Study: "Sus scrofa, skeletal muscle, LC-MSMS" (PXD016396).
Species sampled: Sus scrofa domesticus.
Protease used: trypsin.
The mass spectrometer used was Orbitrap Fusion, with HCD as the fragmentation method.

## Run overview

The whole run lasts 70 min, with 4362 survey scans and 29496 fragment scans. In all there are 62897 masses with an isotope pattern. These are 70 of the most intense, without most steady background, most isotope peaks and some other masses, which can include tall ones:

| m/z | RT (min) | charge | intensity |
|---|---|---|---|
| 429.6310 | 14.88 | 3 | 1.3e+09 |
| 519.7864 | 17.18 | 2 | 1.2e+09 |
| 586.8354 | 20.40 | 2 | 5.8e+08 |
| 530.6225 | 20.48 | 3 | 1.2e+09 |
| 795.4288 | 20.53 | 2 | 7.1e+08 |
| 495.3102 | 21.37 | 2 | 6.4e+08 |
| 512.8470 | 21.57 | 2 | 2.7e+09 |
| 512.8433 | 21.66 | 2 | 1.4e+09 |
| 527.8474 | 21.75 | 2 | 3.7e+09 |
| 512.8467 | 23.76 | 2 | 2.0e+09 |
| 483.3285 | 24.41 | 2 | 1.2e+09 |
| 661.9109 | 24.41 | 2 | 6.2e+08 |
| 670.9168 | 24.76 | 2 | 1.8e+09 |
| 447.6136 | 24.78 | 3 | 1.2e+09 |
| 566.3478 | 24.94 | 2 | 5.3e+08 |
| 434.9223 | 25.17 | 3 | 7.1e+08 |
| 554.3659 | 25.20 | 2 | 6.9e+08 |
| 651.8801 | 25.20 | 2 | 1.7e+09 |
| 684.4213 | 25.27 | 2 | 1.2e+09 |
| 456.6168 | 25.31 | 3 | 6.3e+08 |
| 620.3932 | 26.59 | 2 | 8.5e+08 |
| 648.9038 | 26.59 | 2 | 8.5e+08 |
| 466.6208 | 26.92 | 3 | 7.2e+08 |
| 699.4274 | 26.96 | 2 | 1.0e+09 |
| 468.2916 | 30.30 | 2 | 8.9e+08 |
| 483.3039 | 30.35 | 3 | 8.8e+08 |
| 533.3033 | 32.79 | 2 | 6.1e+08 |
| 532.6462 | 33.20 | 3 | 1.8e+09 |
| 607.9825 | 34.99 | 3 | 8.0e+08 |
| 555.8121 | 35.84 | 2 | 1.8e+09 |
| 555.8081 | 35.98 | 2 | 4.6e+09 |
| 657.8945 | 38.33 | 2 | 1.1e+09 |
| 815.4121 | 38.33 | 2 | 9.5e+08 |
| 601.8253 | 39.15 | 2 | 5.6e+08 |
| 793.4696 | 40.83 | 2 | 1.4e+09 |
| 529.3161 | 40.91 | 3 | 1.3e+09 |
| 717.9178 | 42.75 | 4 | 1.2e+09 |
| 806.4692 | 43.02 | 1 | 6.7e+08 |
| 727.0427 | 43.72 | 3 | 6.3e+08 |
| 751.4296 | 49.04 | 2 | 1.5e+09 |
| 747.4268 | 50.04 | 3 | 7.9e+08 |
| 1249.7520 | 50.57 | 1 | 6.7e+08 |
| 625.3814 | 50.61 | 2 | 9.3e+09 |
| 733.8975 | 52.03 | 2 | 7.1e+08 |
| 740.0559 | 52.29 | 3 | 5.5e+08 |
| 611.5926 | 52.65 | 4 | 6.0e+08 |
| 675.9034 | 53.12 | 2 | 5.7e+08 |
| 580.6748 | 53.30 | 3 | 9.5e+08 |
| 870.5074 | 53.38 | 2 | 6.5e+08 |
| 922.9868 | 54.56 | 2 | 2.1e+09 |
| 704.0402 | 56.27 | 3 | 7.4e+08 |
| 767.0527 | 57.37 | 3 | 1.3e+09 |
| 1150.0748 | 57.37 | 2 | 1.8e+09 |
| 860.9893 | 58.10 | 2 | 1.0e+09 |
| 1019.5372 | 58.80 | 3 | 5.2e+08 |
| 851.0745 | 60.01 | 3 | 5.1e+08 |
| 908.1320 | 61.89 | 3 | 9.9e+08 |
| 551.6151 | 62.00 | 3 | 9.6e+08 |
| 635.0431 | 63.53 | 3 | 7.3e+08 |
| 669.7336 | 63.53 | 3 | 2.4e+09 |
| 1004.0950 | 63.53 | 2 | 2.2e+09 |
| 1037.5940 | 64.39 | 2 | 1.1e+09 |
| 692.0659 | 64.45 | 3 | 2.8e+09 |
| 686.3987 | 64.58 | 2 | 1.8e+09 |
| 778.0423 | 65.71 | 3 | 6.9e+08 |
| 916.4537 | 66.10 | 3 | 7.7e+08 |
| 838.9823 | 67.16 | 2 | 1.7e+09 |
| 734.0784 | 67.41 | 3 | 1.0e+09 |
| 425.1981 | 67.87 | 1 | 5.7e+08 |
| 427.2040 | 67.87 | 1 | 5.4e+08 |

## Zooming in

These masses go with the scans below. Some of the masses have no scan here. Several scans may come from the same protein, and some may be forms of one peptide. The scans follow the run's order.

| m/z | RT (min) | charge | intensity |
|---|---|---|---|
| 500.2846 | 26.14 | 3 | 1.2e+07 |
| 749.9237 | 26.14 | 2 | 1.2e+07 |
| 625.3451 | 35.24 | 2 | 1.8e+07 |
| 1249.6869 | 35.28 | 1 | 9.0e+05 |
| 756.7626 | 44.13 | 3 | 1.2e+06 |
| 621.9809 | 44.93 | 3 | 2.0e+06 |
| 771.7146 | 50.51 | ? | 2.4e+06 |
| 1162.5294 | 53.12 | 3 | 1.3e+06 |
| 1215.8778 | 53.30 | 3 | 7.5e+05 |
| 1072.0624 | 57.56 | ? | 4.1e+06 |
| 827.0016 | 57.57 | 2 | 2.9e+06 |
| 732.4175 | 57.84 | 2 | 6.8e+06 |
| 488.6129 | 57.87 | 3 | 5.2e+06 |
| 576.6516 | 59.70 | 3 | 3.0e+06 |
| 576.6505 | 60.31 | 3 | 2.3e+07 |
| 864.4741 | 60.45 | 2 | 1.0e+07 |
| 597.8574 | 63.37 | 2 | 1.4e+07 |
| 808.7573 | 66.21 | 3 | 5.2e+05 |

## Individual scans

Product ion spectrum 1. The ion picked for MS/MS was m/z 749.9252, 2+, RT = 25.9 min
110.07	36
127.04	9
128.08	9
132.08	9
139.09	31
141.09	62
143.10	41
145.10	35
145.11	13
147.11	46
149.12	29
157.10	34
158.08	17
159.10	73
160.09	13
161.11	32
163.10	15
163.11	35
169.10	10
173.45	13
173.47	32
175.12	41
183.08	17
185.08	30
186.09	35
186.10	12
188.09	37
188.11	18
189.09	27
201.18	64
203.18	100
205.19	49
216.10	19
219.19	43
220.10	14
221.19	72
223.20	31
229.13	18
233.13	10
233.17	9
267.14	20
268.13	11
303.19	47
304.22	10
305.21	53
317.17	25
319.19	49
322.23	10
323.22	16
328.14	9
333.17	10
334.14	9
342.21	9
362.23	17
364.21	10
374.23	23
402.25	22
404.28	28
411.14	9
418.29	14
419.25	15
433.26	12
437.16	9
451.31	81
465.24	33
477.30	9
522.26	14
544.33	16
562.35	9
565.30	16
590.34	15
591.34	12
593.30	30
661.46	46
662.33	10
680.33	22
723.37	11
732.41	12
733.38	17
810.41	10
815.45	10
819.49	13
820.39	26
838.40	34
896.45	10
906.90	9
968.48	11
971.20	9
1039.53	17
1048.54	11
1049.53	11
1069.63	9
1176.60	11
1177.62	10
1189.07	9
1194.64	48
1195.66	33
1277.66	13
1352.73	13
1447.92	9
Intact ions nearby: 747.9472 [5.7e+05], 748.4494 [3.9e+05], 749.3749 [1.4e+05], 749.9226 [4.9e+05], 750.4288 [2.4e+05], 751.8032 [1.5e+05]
Ion assignments:
451.31	y1 +K[iTRAQ8plex]
661.46	y3 +PL
465.24	b1 +[iTRAQ8plex]-C[Carbamidomethyl]
522.26	b2 +G
593.30	b3 +A
680.33	b4 +S
838.40	b6 +AS
1048.54	b8 +PL
820.39	b6-H2O
565.30	a3
810.41	a6
Sequence: [iTRAQ8plex]-C[Carbamidomethyl]GASASPLK[iTRAQ8plex]
Confidence: 0.55

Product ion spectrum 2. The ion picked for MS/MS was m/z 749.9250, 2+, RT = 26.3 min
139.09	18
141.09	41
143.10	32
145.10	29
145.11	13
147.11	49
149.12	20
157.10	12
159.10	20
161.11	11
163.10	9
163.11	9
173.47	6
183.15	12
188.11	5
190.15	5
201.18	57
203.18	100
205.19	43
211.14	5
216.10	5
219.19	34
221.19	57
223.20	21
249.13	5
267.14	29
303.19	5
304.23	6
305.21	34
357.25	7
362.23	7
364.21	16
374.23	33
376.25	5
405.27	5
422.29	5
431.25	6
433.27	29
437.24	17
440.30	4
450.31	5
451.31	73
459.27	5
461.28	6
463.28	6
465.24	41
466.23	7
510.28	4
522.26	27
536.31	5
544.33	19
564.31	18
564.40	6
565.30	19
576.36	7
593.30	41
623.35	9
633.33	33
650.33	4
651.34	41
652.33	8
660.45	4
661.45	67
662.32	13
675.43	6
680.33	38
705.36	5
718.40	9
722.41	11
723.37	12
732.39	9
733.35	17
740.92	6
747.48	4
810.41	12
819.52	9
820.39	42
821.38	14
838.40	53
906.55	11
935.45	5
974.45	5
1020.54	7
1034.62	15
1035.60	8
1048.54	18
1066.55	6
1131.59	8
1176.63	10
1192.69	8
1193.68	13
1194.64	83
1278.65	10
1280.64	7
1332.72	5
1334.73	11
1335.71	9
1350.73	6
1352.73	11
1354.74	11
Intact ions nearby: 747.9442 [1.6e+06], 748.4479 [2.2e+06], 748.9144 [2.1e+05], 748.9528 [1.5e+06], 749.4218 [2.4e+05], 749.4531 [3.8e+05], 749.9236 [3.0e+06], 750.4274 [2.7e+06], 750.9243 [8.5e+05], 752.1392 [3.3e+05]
Ion assignments:
451.31	y1 +K[iTRAQ8plex]
564.40	y2 +L
661.45	y3 +P
819.52	y5 +AS
906.55	y6 +S
1034.62	y8 +GA
465.24	b1 +[iTRAQ8plex]-C[Carbamidomethyl]
522.26	b2 +G
593.30	b3 +A
680.33	b4 +S
838.40	b6 +AS
935.45	b7 +P
1048.54	b8 +L
662.32	b4-H2O
733.35	b5-H2O
820.39	b6-H2O
437.24	a1
565.30	a3
652.33	a4
810.41	a6
1020.54	a8
740.92	precursor-H2O++
216.10	internal-GAS
Sequence: [iTRAQ8plex]-C[Carbamidomethyl]GASASPLK[iTRAQ8plex]
Confidence: 0.99

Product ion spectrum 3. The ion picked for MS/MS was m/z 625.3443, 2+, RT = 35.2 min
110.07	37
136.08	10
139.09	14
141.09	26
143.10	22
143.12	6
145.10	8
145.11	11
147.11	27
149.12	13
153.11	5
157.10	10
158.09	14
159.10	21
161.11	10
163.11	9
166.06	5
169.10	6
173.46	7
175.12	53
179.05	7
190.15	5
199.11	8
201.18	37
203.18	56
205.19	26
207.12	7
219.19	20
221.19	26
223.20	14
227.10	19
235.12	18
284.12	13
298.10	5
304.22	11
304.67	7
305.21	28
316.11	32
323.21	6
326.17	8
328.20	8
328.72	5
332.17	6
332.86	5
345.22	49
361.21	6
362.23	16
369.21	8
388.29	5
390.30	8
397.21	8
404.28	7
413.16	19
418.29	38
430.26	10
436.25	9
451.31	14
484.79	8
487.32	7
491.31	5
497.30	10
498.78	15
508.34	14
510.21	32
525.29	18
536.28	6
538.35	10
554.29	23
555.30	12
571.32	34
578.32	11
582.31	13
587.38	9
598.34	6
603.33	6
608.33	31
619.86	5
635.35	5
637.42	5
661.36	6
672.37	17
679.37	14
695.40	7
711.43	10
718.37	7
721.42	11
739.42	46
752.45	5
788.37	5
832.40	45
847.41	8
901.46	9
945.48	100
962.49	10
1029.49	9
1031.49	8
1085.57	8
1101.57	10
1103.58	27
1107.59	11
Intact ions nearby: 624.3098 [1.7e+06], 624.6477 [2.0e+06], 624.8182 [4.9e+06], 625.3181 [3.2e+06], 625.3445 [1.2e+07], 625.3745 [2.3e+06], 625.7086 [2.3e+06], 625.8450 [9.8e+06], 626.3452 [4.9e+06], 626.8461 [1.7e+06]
Ion assignments:
175.12	y1 +R
345.22	y3 +GI
571.32	y5 +PE
672.37	y6 +T
832.40	y7 +C[Carbamidomethyl]
418.29	b1 +[iTRAQ8plex]-L
578.32	b2 +C[Carbamidomethyl]
679.37	b3 +T
962.49	b6 +PEG
158.09	y1-NH3
328.20	y3-NH3
554.29	y5-NH3
661.36	b3-H2O
390.30	a1
284.12	internal-PEG
397.21	internal-PEGI
Sequence: [iTRAQ8plex]-LC[Carbamidomethyl]TPEGIR
Confidence: 0.99

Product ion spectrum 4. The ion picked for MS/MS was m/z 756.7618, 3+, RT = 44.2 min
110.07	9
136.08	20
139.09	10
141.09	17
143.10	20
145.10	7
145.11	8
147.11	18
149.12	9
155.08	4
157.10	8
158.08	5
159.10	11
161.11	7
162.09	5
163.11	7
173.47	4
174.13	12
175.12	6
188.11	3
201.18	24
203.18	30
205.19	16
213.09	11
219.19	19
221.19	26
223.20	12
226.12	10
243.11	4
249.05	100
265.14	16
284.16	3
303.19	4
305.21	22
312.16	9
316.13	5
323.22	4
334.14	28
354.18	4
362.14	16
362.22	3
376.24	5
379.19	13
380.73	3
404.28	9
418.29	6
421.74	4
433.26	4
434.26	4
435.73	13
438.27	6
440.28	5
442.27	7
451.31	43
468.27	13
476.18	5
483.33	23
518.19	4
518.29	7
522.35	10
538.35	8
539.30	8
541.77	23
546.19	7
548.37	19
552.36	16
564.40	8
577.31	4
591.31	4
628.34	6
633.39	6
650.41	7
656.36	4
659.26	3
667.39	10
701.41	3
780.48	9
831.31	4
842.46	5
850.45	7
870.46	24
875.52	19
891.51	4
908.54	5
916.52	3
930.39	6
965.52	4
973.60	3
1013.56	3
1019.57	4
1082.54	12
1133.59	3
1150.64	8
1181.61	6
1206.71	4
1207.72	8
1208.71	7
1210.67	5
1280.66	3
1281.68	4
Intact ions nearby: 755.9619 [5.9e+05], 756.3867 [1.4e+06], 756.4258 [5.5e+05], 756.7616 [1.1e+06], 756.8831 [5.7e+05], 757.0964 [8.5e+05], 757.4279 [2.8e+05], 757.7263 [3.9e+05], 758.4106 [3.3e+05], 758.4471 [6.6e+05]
Ion assignments:
451.31	y1 +K[iTRAQ8plex]
522.35	y2 +A
650.41	y3 +Q
875.52	y5 +PQ
438.27	y5++
442.27	b1 +[iTRAQ8plex]-H
628.34	b3 +GE
379.19	b4++ +E
870.46	b5 +I
435.73	b5++
1082.54	b7 +PD
541.77	b7++
1181.61	b8 +V
591.31	b8++
1280.66	b9 +V
633.39	y3-NH3
842.46	a5
312.16	internal-PDV
110.07	Imm-H
Sequence: [iTRAQ8plex]-HGEEIPDVVLPQQAK[iTRAQ8plex]
Confidence: 0.99

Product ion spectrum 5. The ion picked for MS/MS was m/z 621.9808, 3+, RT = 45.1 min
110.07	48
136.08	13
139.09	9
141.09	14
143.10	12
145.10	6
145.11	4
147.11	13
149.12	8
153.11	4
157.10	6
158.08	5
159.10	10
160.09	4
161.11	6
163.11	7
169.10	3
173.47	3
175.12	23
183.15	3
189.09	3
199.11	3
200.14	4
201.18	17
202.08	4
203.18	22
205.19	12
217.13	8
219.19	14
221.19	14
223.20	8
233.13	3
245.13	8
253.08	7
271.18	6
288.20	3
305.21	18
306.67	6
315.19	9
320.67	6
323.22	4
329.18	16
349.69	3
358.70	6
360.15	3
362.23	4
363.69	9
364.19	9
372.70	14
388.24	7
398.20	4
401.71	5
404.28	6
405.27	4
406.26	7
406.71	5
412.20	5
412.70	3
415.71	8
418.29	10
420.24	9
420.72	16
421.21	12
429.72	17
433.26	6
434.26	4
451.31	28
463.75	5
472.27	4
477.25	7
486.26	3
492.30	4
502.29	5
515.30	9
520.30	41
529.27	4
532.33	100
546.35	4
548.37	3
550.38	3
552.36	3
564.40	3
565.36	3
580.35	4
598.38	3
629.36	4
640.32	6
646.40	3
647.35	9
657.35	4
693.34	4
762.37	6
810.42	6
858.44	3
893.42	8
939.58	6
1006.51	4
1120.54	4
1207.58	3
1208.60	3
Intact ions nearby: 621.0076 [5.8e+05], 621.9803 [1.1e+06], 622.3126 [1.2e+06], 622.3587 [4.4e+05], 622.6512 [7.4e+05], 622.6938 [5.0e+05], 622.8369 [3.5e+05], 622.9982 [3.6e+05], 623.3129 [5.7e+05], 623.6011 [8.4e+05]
Ion assignments:
175.12	y1 +R
288.20	y2 +I
532.33	y4 +PF
647.35	y5 +D
762.37	y6 +D
893.42	y7 +M
1006.51	y8 +I
1120.54	y9 +N
1207.58	y10 +S
406.26	b1 +[iTRAQ8plex]-T
520.30	b2 +N
657.35	b3 +H
329.18	b3++
372.70	b4++ +S
858.44	b5 +N
429.72	b5++
486.26	b6++ +I
271.18	y2-NH3
515.30	y4-NH3
502.29	b2-H2O
320.67	b3-NH3++
363.69	b4-H2O++
364.19	b4-NH3++
420.72	b5-H2O++
421.21	b5-NH3++
477.25	b6-H2O++
492.30	a2
629.36	a3
202.08	internal-SN
217.13	internal-IM-CO
245.13	internal-IM
360.15	internal-DPF
110.07	Imm-H
Sequence: [iTRAQ8plex]-TNHSNIMDDPFIR
Confidence: 0.99

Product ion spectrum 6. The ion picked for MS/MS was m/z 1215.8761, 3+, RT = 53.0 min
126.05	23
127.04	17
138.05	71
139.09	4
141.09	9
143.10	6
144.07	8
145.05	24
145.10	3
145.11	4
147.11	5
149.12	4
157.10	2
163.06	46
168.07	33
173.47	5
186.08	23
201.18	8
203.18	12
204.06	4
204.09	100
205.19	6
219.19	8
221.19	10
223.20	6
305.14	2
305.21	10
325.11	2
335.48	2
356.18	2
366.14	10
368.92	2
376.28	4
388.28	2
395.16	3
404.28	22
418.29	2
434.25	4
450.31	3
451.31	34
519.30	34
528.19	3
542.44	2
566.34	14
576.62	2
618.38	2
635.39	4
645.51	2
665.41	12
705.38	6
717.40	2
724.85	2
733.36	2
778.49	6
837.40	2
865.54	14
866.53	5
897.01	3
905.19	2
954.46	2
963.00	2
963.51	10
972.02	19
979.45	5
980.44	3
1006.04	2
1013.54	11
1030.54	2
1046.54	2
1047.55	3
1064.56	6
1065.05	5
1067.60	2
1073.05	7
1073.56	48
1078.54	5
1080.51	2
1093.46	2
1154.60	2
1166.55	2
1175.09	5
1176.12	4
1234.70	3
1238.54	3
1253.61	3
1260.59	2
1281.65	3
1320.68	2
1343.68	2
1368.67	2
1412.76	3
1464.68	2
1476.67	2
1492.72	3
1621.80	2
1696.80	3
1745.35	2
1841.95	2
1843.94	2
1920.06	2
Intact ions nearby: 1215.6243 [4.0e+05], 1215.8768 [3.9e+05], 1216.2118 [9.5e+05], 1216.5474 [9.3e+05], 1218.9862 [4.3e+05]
Ion assignments:
451.31	y1 +K[iTRAQ8plex]
566.34	y2 +D
665.41	y3 +V
778.49	y4 +L
404.28	b1 +[iTRAQ8plex]-V
519.30	b2 +D
705.38	b3 +W
979.45	b5 +C[Carbamidomethyl]N
1078.54	b6 +V
1492.72	b10
376.28	a1
138.05	oxonium HexNAc fragment
144.07	oxonium HexNAc fragment
168.07	oxonium HexNAc-2H2O
186.08	oxonium HexNAc-H2O
204.09	oxonium HexNAc
366.14	oxonium HexHexNAc
528.19	oxonium Hex2HexNAc
972.02	Y0++
1073.56	Y1++
1175.09	Y2++
305.21	whole tag
Sequence: [iTRAQ8plex]-VDWC[Carbamidomethyl]N[Glycan:HexNAc2Hex8]VSLVDK[iTRAQ8plex]
Confidence: 0.90

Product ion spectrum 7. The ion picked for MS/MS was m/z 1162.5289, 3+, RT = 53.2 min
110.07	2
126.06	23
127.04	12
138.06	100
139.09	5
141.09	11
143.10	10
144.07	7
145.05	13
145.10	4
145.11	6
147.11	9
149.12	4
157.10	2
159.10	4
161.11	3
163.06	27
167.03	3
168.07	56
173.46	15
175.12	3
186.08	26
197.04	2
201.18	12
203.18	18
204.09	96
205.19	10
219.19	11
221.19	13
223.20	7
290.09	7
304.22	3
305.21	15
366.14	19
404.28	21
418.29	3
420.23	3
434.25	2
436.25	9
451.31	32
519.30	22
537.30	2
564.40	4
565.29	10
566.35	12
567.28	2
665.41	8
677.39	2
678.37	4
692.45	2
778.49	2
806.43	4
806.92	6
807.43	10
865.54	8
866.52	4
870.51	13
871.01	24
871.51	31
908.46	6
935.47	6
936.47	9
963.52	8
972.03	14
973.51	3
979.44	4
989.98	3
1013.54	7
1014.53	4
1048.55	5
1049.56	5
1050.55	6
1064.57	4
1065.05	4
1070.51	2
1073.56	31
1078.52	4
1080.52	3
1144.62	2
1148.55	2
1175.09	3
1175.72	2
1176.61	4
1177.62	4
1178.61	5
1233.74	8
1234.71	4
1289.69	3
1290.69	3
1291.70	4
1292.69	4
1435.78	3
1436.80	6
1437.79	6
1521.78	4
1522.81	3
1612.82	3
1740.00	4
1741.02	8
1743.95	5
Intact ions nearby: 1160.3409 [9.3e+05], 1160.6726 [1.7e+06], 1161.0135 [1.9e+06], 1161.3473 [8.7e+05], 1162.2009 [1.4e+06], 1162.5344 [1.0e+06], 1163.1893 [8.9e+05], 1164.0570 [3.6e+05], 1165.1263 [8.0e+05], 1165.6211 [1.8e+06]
Ion assignments:
451.31	y1 +K[iTRAQ8plex]
566.35	y2 +D
665.41	y3 +V
778.49	y4 +L
865.54	y5 +S
404.28	b1 +[iTRAQ8plex]-V
519.30	b2 +D
979.44	b5 +WC[Carbamidomethyl]N
1078.52	b6 +V
1521.78	y10-H2O
1148.55	b7-NH3
677.39	a3
138.06	oxonium HexNAc fragment
144.07	oxonium HexNAc fragment
168.07	oxonium HexNAc-2H2O
186.08	oxonium HexNAc-H2O
204.09	oxonium HexNAc
366.14	oxonium HexHexNAc
972.03	Y0++
1073.56	Y1++
1175.09	Y2++
305.21	whole tag
Sequence: [iTRAQ8plex]-VDWC[Carbamidomethyl]N[Glycan:HexNAc2Hex7]VSLVDK[iTRAQ8plex] picked at isotope +2
Confidence: 0.90

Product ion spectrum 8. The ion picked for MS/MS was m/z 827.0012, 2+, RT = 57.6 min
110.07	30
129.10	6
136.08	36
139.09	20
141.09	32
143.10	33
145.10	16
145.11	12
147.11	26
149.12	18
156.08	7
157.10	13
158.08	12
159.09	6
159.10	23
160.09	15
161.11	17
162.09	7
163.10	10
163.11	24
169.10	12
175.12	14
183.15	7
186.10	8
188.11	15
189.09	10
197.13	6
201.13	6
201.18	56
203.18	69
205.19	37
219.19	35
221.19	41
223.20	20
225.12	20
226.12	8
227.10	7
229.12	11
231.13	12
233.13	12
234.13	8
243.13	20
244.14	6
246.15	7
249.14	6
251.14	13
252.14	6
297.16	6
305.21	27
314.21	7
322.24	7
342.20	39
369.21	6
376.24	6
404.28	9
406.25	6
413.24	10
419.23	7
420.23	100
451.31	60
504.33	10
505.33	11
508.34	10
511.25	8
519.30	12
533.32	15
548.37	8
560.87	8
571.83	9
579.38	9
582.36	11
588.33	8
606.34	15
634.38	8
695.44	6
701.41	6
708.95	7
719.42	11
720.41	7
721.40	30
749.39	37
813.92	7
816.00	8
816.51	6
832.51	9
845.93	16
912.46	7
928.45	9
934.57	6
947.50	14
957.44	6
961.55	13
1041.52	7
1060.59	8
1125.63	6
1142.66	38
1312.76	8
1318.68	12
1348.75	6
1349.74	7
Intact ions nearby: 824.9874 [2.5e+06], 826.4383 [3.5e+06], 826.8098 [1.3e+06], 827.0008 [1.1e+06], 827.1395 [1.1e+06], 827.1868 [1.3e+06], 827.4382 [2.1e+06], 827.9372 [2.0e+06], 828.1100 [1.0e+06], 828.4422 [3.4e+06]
Ion assignments:
451.31	y1 +K[iTRAQ8plex]
508.34	y2 +G
579.38	y3 +A
934.57	y6 +LEI
420.23	b1 +[iTRAQ8plex]-D
519.30	b2 +V
606.34	b3 +S
719.42	b4 +I
832.51	b5 +L
961.55	b6 +E
588.33	b3-H2O
701.41	b4-H2O
Sequence: [iTRAQ8plex]-DVSILEIAGK[iTRAQ8plex]
Confidence: 0.99

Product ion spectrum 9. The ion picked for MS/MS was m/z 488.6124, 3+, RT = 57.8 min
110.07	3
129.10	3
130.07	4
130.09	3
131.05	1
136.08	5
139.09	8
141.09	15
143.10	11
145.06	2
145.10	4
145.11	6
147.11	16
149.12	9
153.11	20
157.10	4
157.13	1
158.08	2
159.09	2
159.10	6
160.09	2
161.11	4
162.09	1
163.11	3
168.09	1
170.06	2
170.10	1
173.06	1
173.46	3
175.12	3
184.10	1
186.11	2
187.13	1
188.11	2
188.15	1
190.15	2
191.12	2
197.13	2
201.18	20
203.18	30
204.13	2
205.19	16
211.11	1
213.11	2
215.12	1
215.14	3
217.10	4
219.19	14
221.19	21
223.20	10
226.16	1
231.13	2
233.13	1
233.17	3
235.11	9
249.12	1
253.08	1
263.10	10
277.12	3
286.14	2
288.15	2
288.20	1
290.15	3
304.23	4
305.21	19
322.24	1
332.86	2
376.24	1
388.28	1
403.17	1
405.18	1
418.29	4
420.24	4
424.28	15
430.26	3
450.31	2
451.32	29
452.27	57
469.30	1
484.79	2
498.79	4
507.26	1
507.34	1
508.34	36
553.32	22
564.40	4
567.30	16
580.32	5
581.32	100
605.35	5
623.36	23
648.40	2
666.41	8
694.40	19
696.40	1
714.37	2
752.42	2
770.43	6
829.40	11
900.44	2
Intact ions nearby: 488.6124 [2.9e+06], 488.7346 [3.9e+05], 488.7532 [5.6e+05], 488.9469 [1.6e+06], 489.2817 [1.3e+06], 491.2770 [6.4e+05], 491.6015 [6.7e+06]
Ion assignments:
451.32	y1 +K[iTRAQ8plex]
226.16	y1++
508.34	y2 +G
623.36	y3 +D
770.43	y4 +F
452.27	b1 +[iTRAQ8plex]-F
581.32	b2 +E
694.40	b3 +I
605.35	y3-H2O
752.42	y4-H2O
424.28	a1
553.32	a2
666.41	a3
145.06	internal-DG-CO
173.06	internal-DG
235.11	internal-FD-CO
263.10	internal-FD
Sequence: [iTRAQ8plex]-FEIFDGK[iTRAQ8plex]
Confidence: 0.99

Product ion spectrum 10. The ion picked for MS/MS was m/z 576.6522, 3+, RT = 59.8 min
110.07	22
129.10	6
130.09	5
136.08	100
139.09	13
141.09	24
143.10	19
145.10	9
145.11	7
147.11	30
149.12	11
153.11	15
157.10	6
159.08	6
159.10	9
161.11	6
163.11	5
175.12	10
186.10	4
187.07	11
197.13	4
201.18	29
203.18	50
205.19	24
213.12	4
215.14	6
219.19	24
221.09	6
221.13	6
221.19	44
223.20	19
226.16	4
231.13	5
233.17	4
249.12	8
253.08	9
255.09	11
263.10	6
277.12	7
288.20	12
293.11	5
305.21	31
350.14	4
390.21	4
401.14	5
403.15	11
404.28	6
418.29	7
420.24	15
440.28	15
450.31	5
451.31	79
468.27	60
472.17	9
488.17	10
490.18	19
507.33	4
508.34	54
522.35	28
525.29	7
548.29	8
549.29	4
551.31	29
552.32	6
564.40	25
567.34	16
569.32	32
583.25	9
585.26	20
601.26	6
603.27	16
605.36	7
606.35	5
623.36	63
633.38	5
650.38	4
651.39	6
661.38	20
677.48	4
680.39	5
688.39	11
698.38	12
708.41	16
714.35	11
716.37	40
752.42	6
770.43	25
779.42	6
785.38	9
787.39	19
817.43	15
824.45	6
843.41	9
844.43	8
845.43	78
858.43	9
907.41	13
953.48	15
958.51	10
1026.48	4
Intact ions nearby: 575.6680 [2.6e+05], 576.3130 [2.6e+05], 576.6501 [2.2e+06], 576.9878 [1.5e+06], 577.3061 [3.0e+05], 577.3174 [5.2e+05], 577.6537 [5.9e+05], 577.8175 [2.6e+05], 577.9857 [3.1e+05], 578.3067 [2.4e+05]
Compared with scan 9, the neutral mass is about 264.12 Da heavier. Recurring here: scan 9's y1, y1++, y2, y3 and y4. Shifted by that mass: scan 9's b2 to 845.43 (b4 here), b3 to 958.51 (b5 here).
Ion assignments:
451.31	y1 +K[iTRAQ8plex]
226.16	y1++
508.34	y2 +G
623.36	y3 +D
770.43	y4 +F
468.27	b1 +[iTRAQ8plex]-Y
569.32	b2 +T
845.43	b4 +FE
958.51	b5 +I
752.42	y4-H2O
551.31	b2-H2O
698.38	b3-H2O
440.28	a1
688.39	a3
817.43	a4
136.08	Imm-Y
Sequence: [iTRAQ8plex]-YTFEIFDGK[iTRAQ8plex]
Confidence: 0.99

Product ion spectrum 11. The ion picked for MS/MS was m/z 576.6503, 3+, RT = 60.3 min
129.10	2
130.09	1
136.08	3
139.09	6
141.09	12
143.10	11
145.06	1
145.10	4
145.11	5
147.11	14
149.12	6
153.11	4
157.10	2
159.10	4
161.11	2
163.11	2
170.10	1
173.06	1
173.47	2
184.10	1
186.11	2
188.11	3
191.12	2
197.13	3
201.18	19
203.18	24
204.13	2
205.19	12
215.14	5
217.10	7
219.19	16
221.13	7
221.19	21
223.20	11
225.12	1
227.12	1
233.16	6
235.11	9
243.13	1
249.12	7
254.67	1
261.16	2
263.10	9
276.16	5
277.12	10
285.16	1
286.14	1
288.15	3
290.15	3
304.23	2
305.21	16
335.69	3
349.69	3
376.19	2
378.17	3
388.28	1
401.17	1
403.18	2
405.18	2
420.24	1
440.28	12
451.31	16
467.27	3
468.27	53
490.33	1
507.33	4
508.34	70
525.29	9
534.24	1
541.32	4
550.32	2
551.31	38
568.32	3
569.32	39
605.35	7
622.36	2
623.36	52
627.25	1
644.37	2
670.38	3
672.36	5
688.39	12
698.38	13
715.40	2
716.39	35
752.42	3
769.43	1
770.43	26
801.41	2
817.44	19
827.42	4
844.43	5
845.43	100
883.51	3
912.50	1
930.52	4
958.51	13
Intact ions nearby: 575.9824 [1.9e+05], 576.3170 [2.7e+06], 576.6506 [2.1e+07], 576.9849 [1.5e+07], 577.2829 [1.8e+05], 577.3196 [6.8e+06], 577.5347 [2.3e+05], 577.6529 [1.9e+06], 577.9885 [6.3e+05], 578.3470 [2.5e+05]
Same precursor as scan 10 and at about the same time. Shared peaks include that scan's b1, b2, b4, b5, y1, y2, y3 and y4.
Ion assignments:
451.31	y1 +K[iTRAQ8plex]
508.34	y2 +G
254.67	y2++
623.36	y3 +D
770.43	y4 +F
883.51	y5 +I
468.27	b1 +[iTRAQ8plex]-Y
569.32	b2 +T
716.39	b3 +F
845.43	b4 +E
958.51	b5 +I
490.33	y2-H2O
605.35	y3-H2O
752.42	y4-H2O
551.31	b2-H2O
698.38	b3-H2O
827.42	b4-H2O
440.28	a1
541.32	a2
688.39	a3
817.44	a4
930.52	a5
145.06	internal-DG-CO
173.06	internal-DG
221.13	internal-TF-CO
235.11	internal-FD-CO
243.13	internal-EI
249.12	internal-TF
263.10	internal-FD
277.12	internal-FE
378.17	internal-TFE
136.08	Imm-Y
Sequence: [iTRAQ8plex]-YTFEIFDGK[iTRAQ8plex]
Confidence: 0.99

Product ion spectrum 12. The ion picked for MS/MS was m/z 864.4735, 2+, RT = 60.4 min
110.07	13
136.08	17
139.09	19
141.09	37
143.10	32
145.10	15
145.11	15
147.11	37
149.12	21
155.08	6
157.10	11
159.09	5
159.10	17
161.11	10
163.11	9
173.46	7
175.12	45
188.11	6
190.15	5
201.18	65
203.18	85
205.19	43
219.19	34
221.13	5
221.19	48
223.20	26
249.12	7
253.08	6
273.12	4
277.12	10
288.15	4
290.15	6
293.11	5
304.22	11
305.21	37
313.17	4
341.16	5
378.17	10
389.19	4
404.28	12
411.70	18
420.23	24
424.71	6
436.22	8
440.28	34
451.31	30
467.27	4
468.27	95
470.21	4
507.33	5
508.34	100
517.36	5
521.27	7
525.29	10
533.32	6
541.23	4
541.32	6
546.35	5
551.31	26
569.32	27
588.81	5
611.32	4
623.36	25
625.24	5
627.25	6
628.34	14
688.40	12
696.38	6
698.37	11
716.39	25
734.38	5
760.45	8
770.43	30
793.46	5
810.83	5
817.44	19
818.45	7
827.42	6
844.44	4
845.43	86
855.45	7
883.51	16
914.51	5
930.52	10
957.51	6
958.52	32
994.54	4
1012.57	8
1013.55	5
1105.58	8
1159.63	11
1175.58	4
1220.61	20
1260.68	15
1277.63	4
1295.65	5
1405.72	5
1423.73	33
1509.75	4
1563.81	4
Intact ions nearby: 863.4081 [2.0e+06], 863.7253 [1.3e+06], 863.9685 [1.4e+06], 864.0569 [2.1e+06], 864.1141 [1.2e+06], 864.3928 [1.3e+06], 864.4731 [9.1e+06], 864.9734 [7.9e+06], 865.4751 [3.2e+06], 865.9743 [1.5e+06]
Same neutral mass as scan 10, at another charge. Recurring here: that scan's b1, b2, b4, b5, y1, y2, y3 and y4.
Ion assignments:
451.31	y1 +K[iTRAQ8plex]
508.34	y2 +G
623.36	y3 +D
770.43	y4 +F
883.51	y5 +I
1012.57	y6 +E
1159.63	y7 +F
1260.68	y8 +T
468.27	b1 +[iTRAQ8plex]-Y
569.32	b2 +T
716.39	b3 +F
845.43	b4 +E
958.52	b5 +I
1105.58	b6 +F
1220.61	b7 +D
1277.63	b8 +G
994.54	y6-H2O
551.31	b2-H2O
698.37	b3-H2O
827.42	b4-H2O
440.28	a1
541.32	a2
688.40	a3
817.44	a4
378.17	internal-TFE
136.08	Imm-Y
Sequence: [iTRAQ8plex]-YTFEIFDGK[iTRAQ8plex]
Confidence: 0.99

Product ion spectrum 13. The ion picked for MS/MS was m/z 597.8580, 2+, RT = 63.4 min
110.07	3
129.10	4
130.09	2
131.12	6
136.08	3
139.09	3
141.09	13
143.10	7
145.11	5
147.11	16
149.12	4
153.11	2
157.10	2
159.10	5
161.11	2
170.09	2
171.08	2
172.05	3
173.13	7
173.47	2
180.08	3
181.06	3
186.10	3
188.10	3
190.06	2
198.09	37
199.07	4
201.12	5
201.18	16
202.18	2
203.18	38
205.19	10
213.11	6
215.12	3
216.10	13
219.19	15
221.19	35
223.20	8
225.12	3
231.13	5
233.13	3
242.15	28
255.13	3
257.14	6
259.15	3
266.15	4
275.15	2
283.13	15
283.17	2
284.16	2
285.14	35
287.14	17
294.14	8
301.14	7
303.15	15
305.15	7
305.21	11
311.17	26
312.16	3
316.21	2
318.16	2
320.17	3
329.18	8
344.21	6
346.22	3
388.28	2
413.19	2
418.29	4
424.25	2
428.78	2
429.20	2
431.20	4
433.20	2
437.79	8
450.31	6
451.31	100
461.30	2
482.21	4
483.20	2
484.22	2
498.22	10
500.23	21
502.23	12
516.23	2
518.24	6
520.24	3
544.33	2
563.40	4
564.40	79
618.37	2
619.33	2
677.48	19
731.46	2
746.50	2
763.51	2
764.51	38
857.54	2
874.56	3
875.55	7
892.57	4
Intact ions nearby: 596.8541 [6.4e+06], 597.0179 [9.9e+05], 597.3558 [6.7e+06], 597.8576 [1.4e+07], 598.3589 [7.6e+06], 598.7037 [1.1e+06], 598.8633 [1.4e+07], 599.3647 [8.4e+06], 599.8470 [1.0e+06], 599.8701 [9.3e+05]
Ion assignments:
451.31	y1 +K[iTRAQ8plex]
564.40	y2 +I
677.48	y3 +L
764.51	y4 +S
892.57	y5 +Q
431.20	b3 +[Acetyl]-M[Oxidation]LQ
746.50	y4-H2O
874.56	y5-H2O
875.55	y5-NH3
437.79	y5-H2O++
311.17	internal-LQS-H2O
329.18	internal-LQS
Sequence: [Acetyl]-M[Oxidation]LQSLIK[iTRAQ8plex]
Confidence: 0.60

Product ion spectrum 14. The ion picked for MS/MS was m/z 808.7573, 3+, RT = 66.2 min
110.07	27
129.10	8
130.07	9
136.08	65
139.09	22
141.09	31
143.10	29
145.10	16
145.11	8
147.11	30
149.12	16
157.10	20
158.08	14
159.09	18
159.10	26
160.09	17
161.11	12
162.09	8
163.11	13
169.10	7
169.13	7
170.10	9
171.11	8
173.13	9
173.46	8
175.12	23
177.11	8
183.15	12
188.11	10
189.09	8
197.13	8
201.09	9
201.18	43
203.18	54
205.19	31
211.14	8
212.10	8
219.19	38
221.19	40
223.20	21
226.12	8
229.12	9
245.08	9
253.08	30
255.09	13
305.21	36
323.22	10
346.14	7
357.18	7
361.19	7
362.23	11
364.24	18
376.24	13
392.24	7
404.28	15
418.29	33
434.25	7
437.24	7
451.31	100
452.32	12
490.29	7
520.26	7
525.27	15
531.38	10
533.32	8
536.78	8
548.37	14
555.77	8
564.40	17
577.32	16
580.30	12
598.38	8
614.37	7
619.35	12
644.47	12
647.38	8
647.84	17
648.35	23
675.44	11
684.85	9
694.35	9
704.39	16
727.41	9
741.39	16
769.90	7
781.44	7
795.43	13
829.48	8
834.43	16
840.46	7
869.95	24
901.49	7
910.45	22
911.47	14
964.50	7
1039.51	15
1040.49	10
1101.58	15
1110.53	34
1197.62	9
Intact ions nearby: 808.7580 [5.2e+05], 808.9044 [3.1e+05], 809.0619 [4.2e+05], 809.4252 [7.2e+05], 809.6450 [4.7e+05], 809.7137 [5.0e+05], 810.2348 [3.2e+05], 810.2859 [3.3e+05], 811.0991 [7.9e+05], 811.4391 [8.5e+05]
Ion assignments:
451.31	y1 +K[iTRAQ8plex]
564.40	y2 +L
392.24	b1 +[iTRAQ8plex]-S
577.32	b3 +GQ
648.35	b4 +A
795.43	b5 +F
910.45	b6 +D
1039.51	b7 +E
1110.53	b8 +A
675.44	y3-NH3
364.24	a1
Sequence: [iTRAQ8plex]-SGQAFDEAFAEFQQLK[iTRAQ8plex]
Confidence: 0.99

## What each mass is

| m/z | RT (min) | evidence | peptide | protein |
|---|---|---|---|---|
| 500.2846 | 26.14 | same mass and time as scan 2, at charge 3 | [iTRAQ8plex]-C[Carbamidomethyl]GASASPLK[iTRAQ8plex] | MYOM2 |
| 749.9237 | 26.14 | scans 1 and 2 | [iTRAQ8plex]-C[Carbamidomethyl]GASASPLK[iTRAQ8plex] | MYOM2 |
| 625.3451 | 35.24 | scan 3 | [iTRAQ8plex]-LC[Carbamidomethyl]TPEGIR | MYOM2 |
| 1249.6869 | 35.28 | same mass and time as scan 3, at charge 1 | [iTRAQ8plex]-LC[Carbamidomethyl]TPEGIR | MYOM2 |
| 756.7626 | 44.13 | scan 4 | [iTRAQ8plex]-HGEEIPDVVLPQQAK[iTRAQ8plex] | MYOM2 |
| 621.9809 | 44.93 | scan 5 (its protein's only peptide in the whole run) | [iTRAQ8plex]-TNHSNIMDDPFIR | COPS2 (rests on one peptide) |
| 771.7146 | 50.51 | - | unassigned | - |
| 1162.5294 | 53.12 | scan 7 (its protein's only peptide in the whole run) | [iTRAQ8plex]-VDWC[Carbamidomethyl]N[Glycan:HexNAc2Hex7]VSLVDK[iTRAQ8plex] picked at isotope +2 | SGCA (rests on one peptide) |
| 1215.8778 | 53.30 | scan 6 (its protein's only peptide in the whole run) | [iTRAQ8plex]-VDWC[Carbamidomethyl]N[Glycan:HexNAc2Hex8]VSLVDK[iTRAQ8plex] | SGCA (rests on one peptide) |
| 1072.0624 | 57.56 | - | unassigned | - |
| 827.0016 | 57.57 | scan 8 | [iTRAQ8plex]-DVSILEIAGK[iTRAQ8plex] | MYOM2 |
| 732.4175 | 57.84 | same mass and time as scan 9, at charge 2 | [iTRAQ8plex]-FEIFDGK[iTRAQ8plex] | MYOM2 |
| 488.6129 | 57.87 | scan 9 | [iTRAQ8plex]-FEIFDGK[iTRAQ8plex] | MYOM2 |
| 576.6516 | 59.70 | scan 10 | [iTRAQ8plex]-YTFEIFDGK[iTRAQ8plex] | MYOM2 |
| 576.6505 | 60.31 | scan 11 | [iTRAQ8plex]-YTFEIFDGK[iTRAQ8plex] | MYOM2 |
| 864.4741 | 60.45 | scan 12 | [iTRAQ8plex]-YTFEIFDGK[iTRAQ8plex] | MYOM2 |
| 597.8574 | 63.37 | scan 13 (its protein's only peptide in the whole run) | [Acetyl]-M[Oxidation]LQSLIK[iTRAQ8plex] (uncertain) | ATP5MJ, if the peptide is right (rests on one peptide) |
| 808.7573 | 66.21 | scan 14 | [iTRAQ8plex]-SGQAFDEAFAEFQQLK[iTRAQ8plex] | MYOM2 |

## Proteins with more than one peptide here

- Scans 2, 3, 4, 8, 9, 10, 11, 12 and 14: 7 peptides of Myomesin 2 (MYOM2, A0A8D1E6J6). These scans cover residues 1231-1240, 1253-1261, 1263-1270, 1323-1331, 1341-1356 and 1460-1474 of its 1484 residues. Scan 1 may belong here too.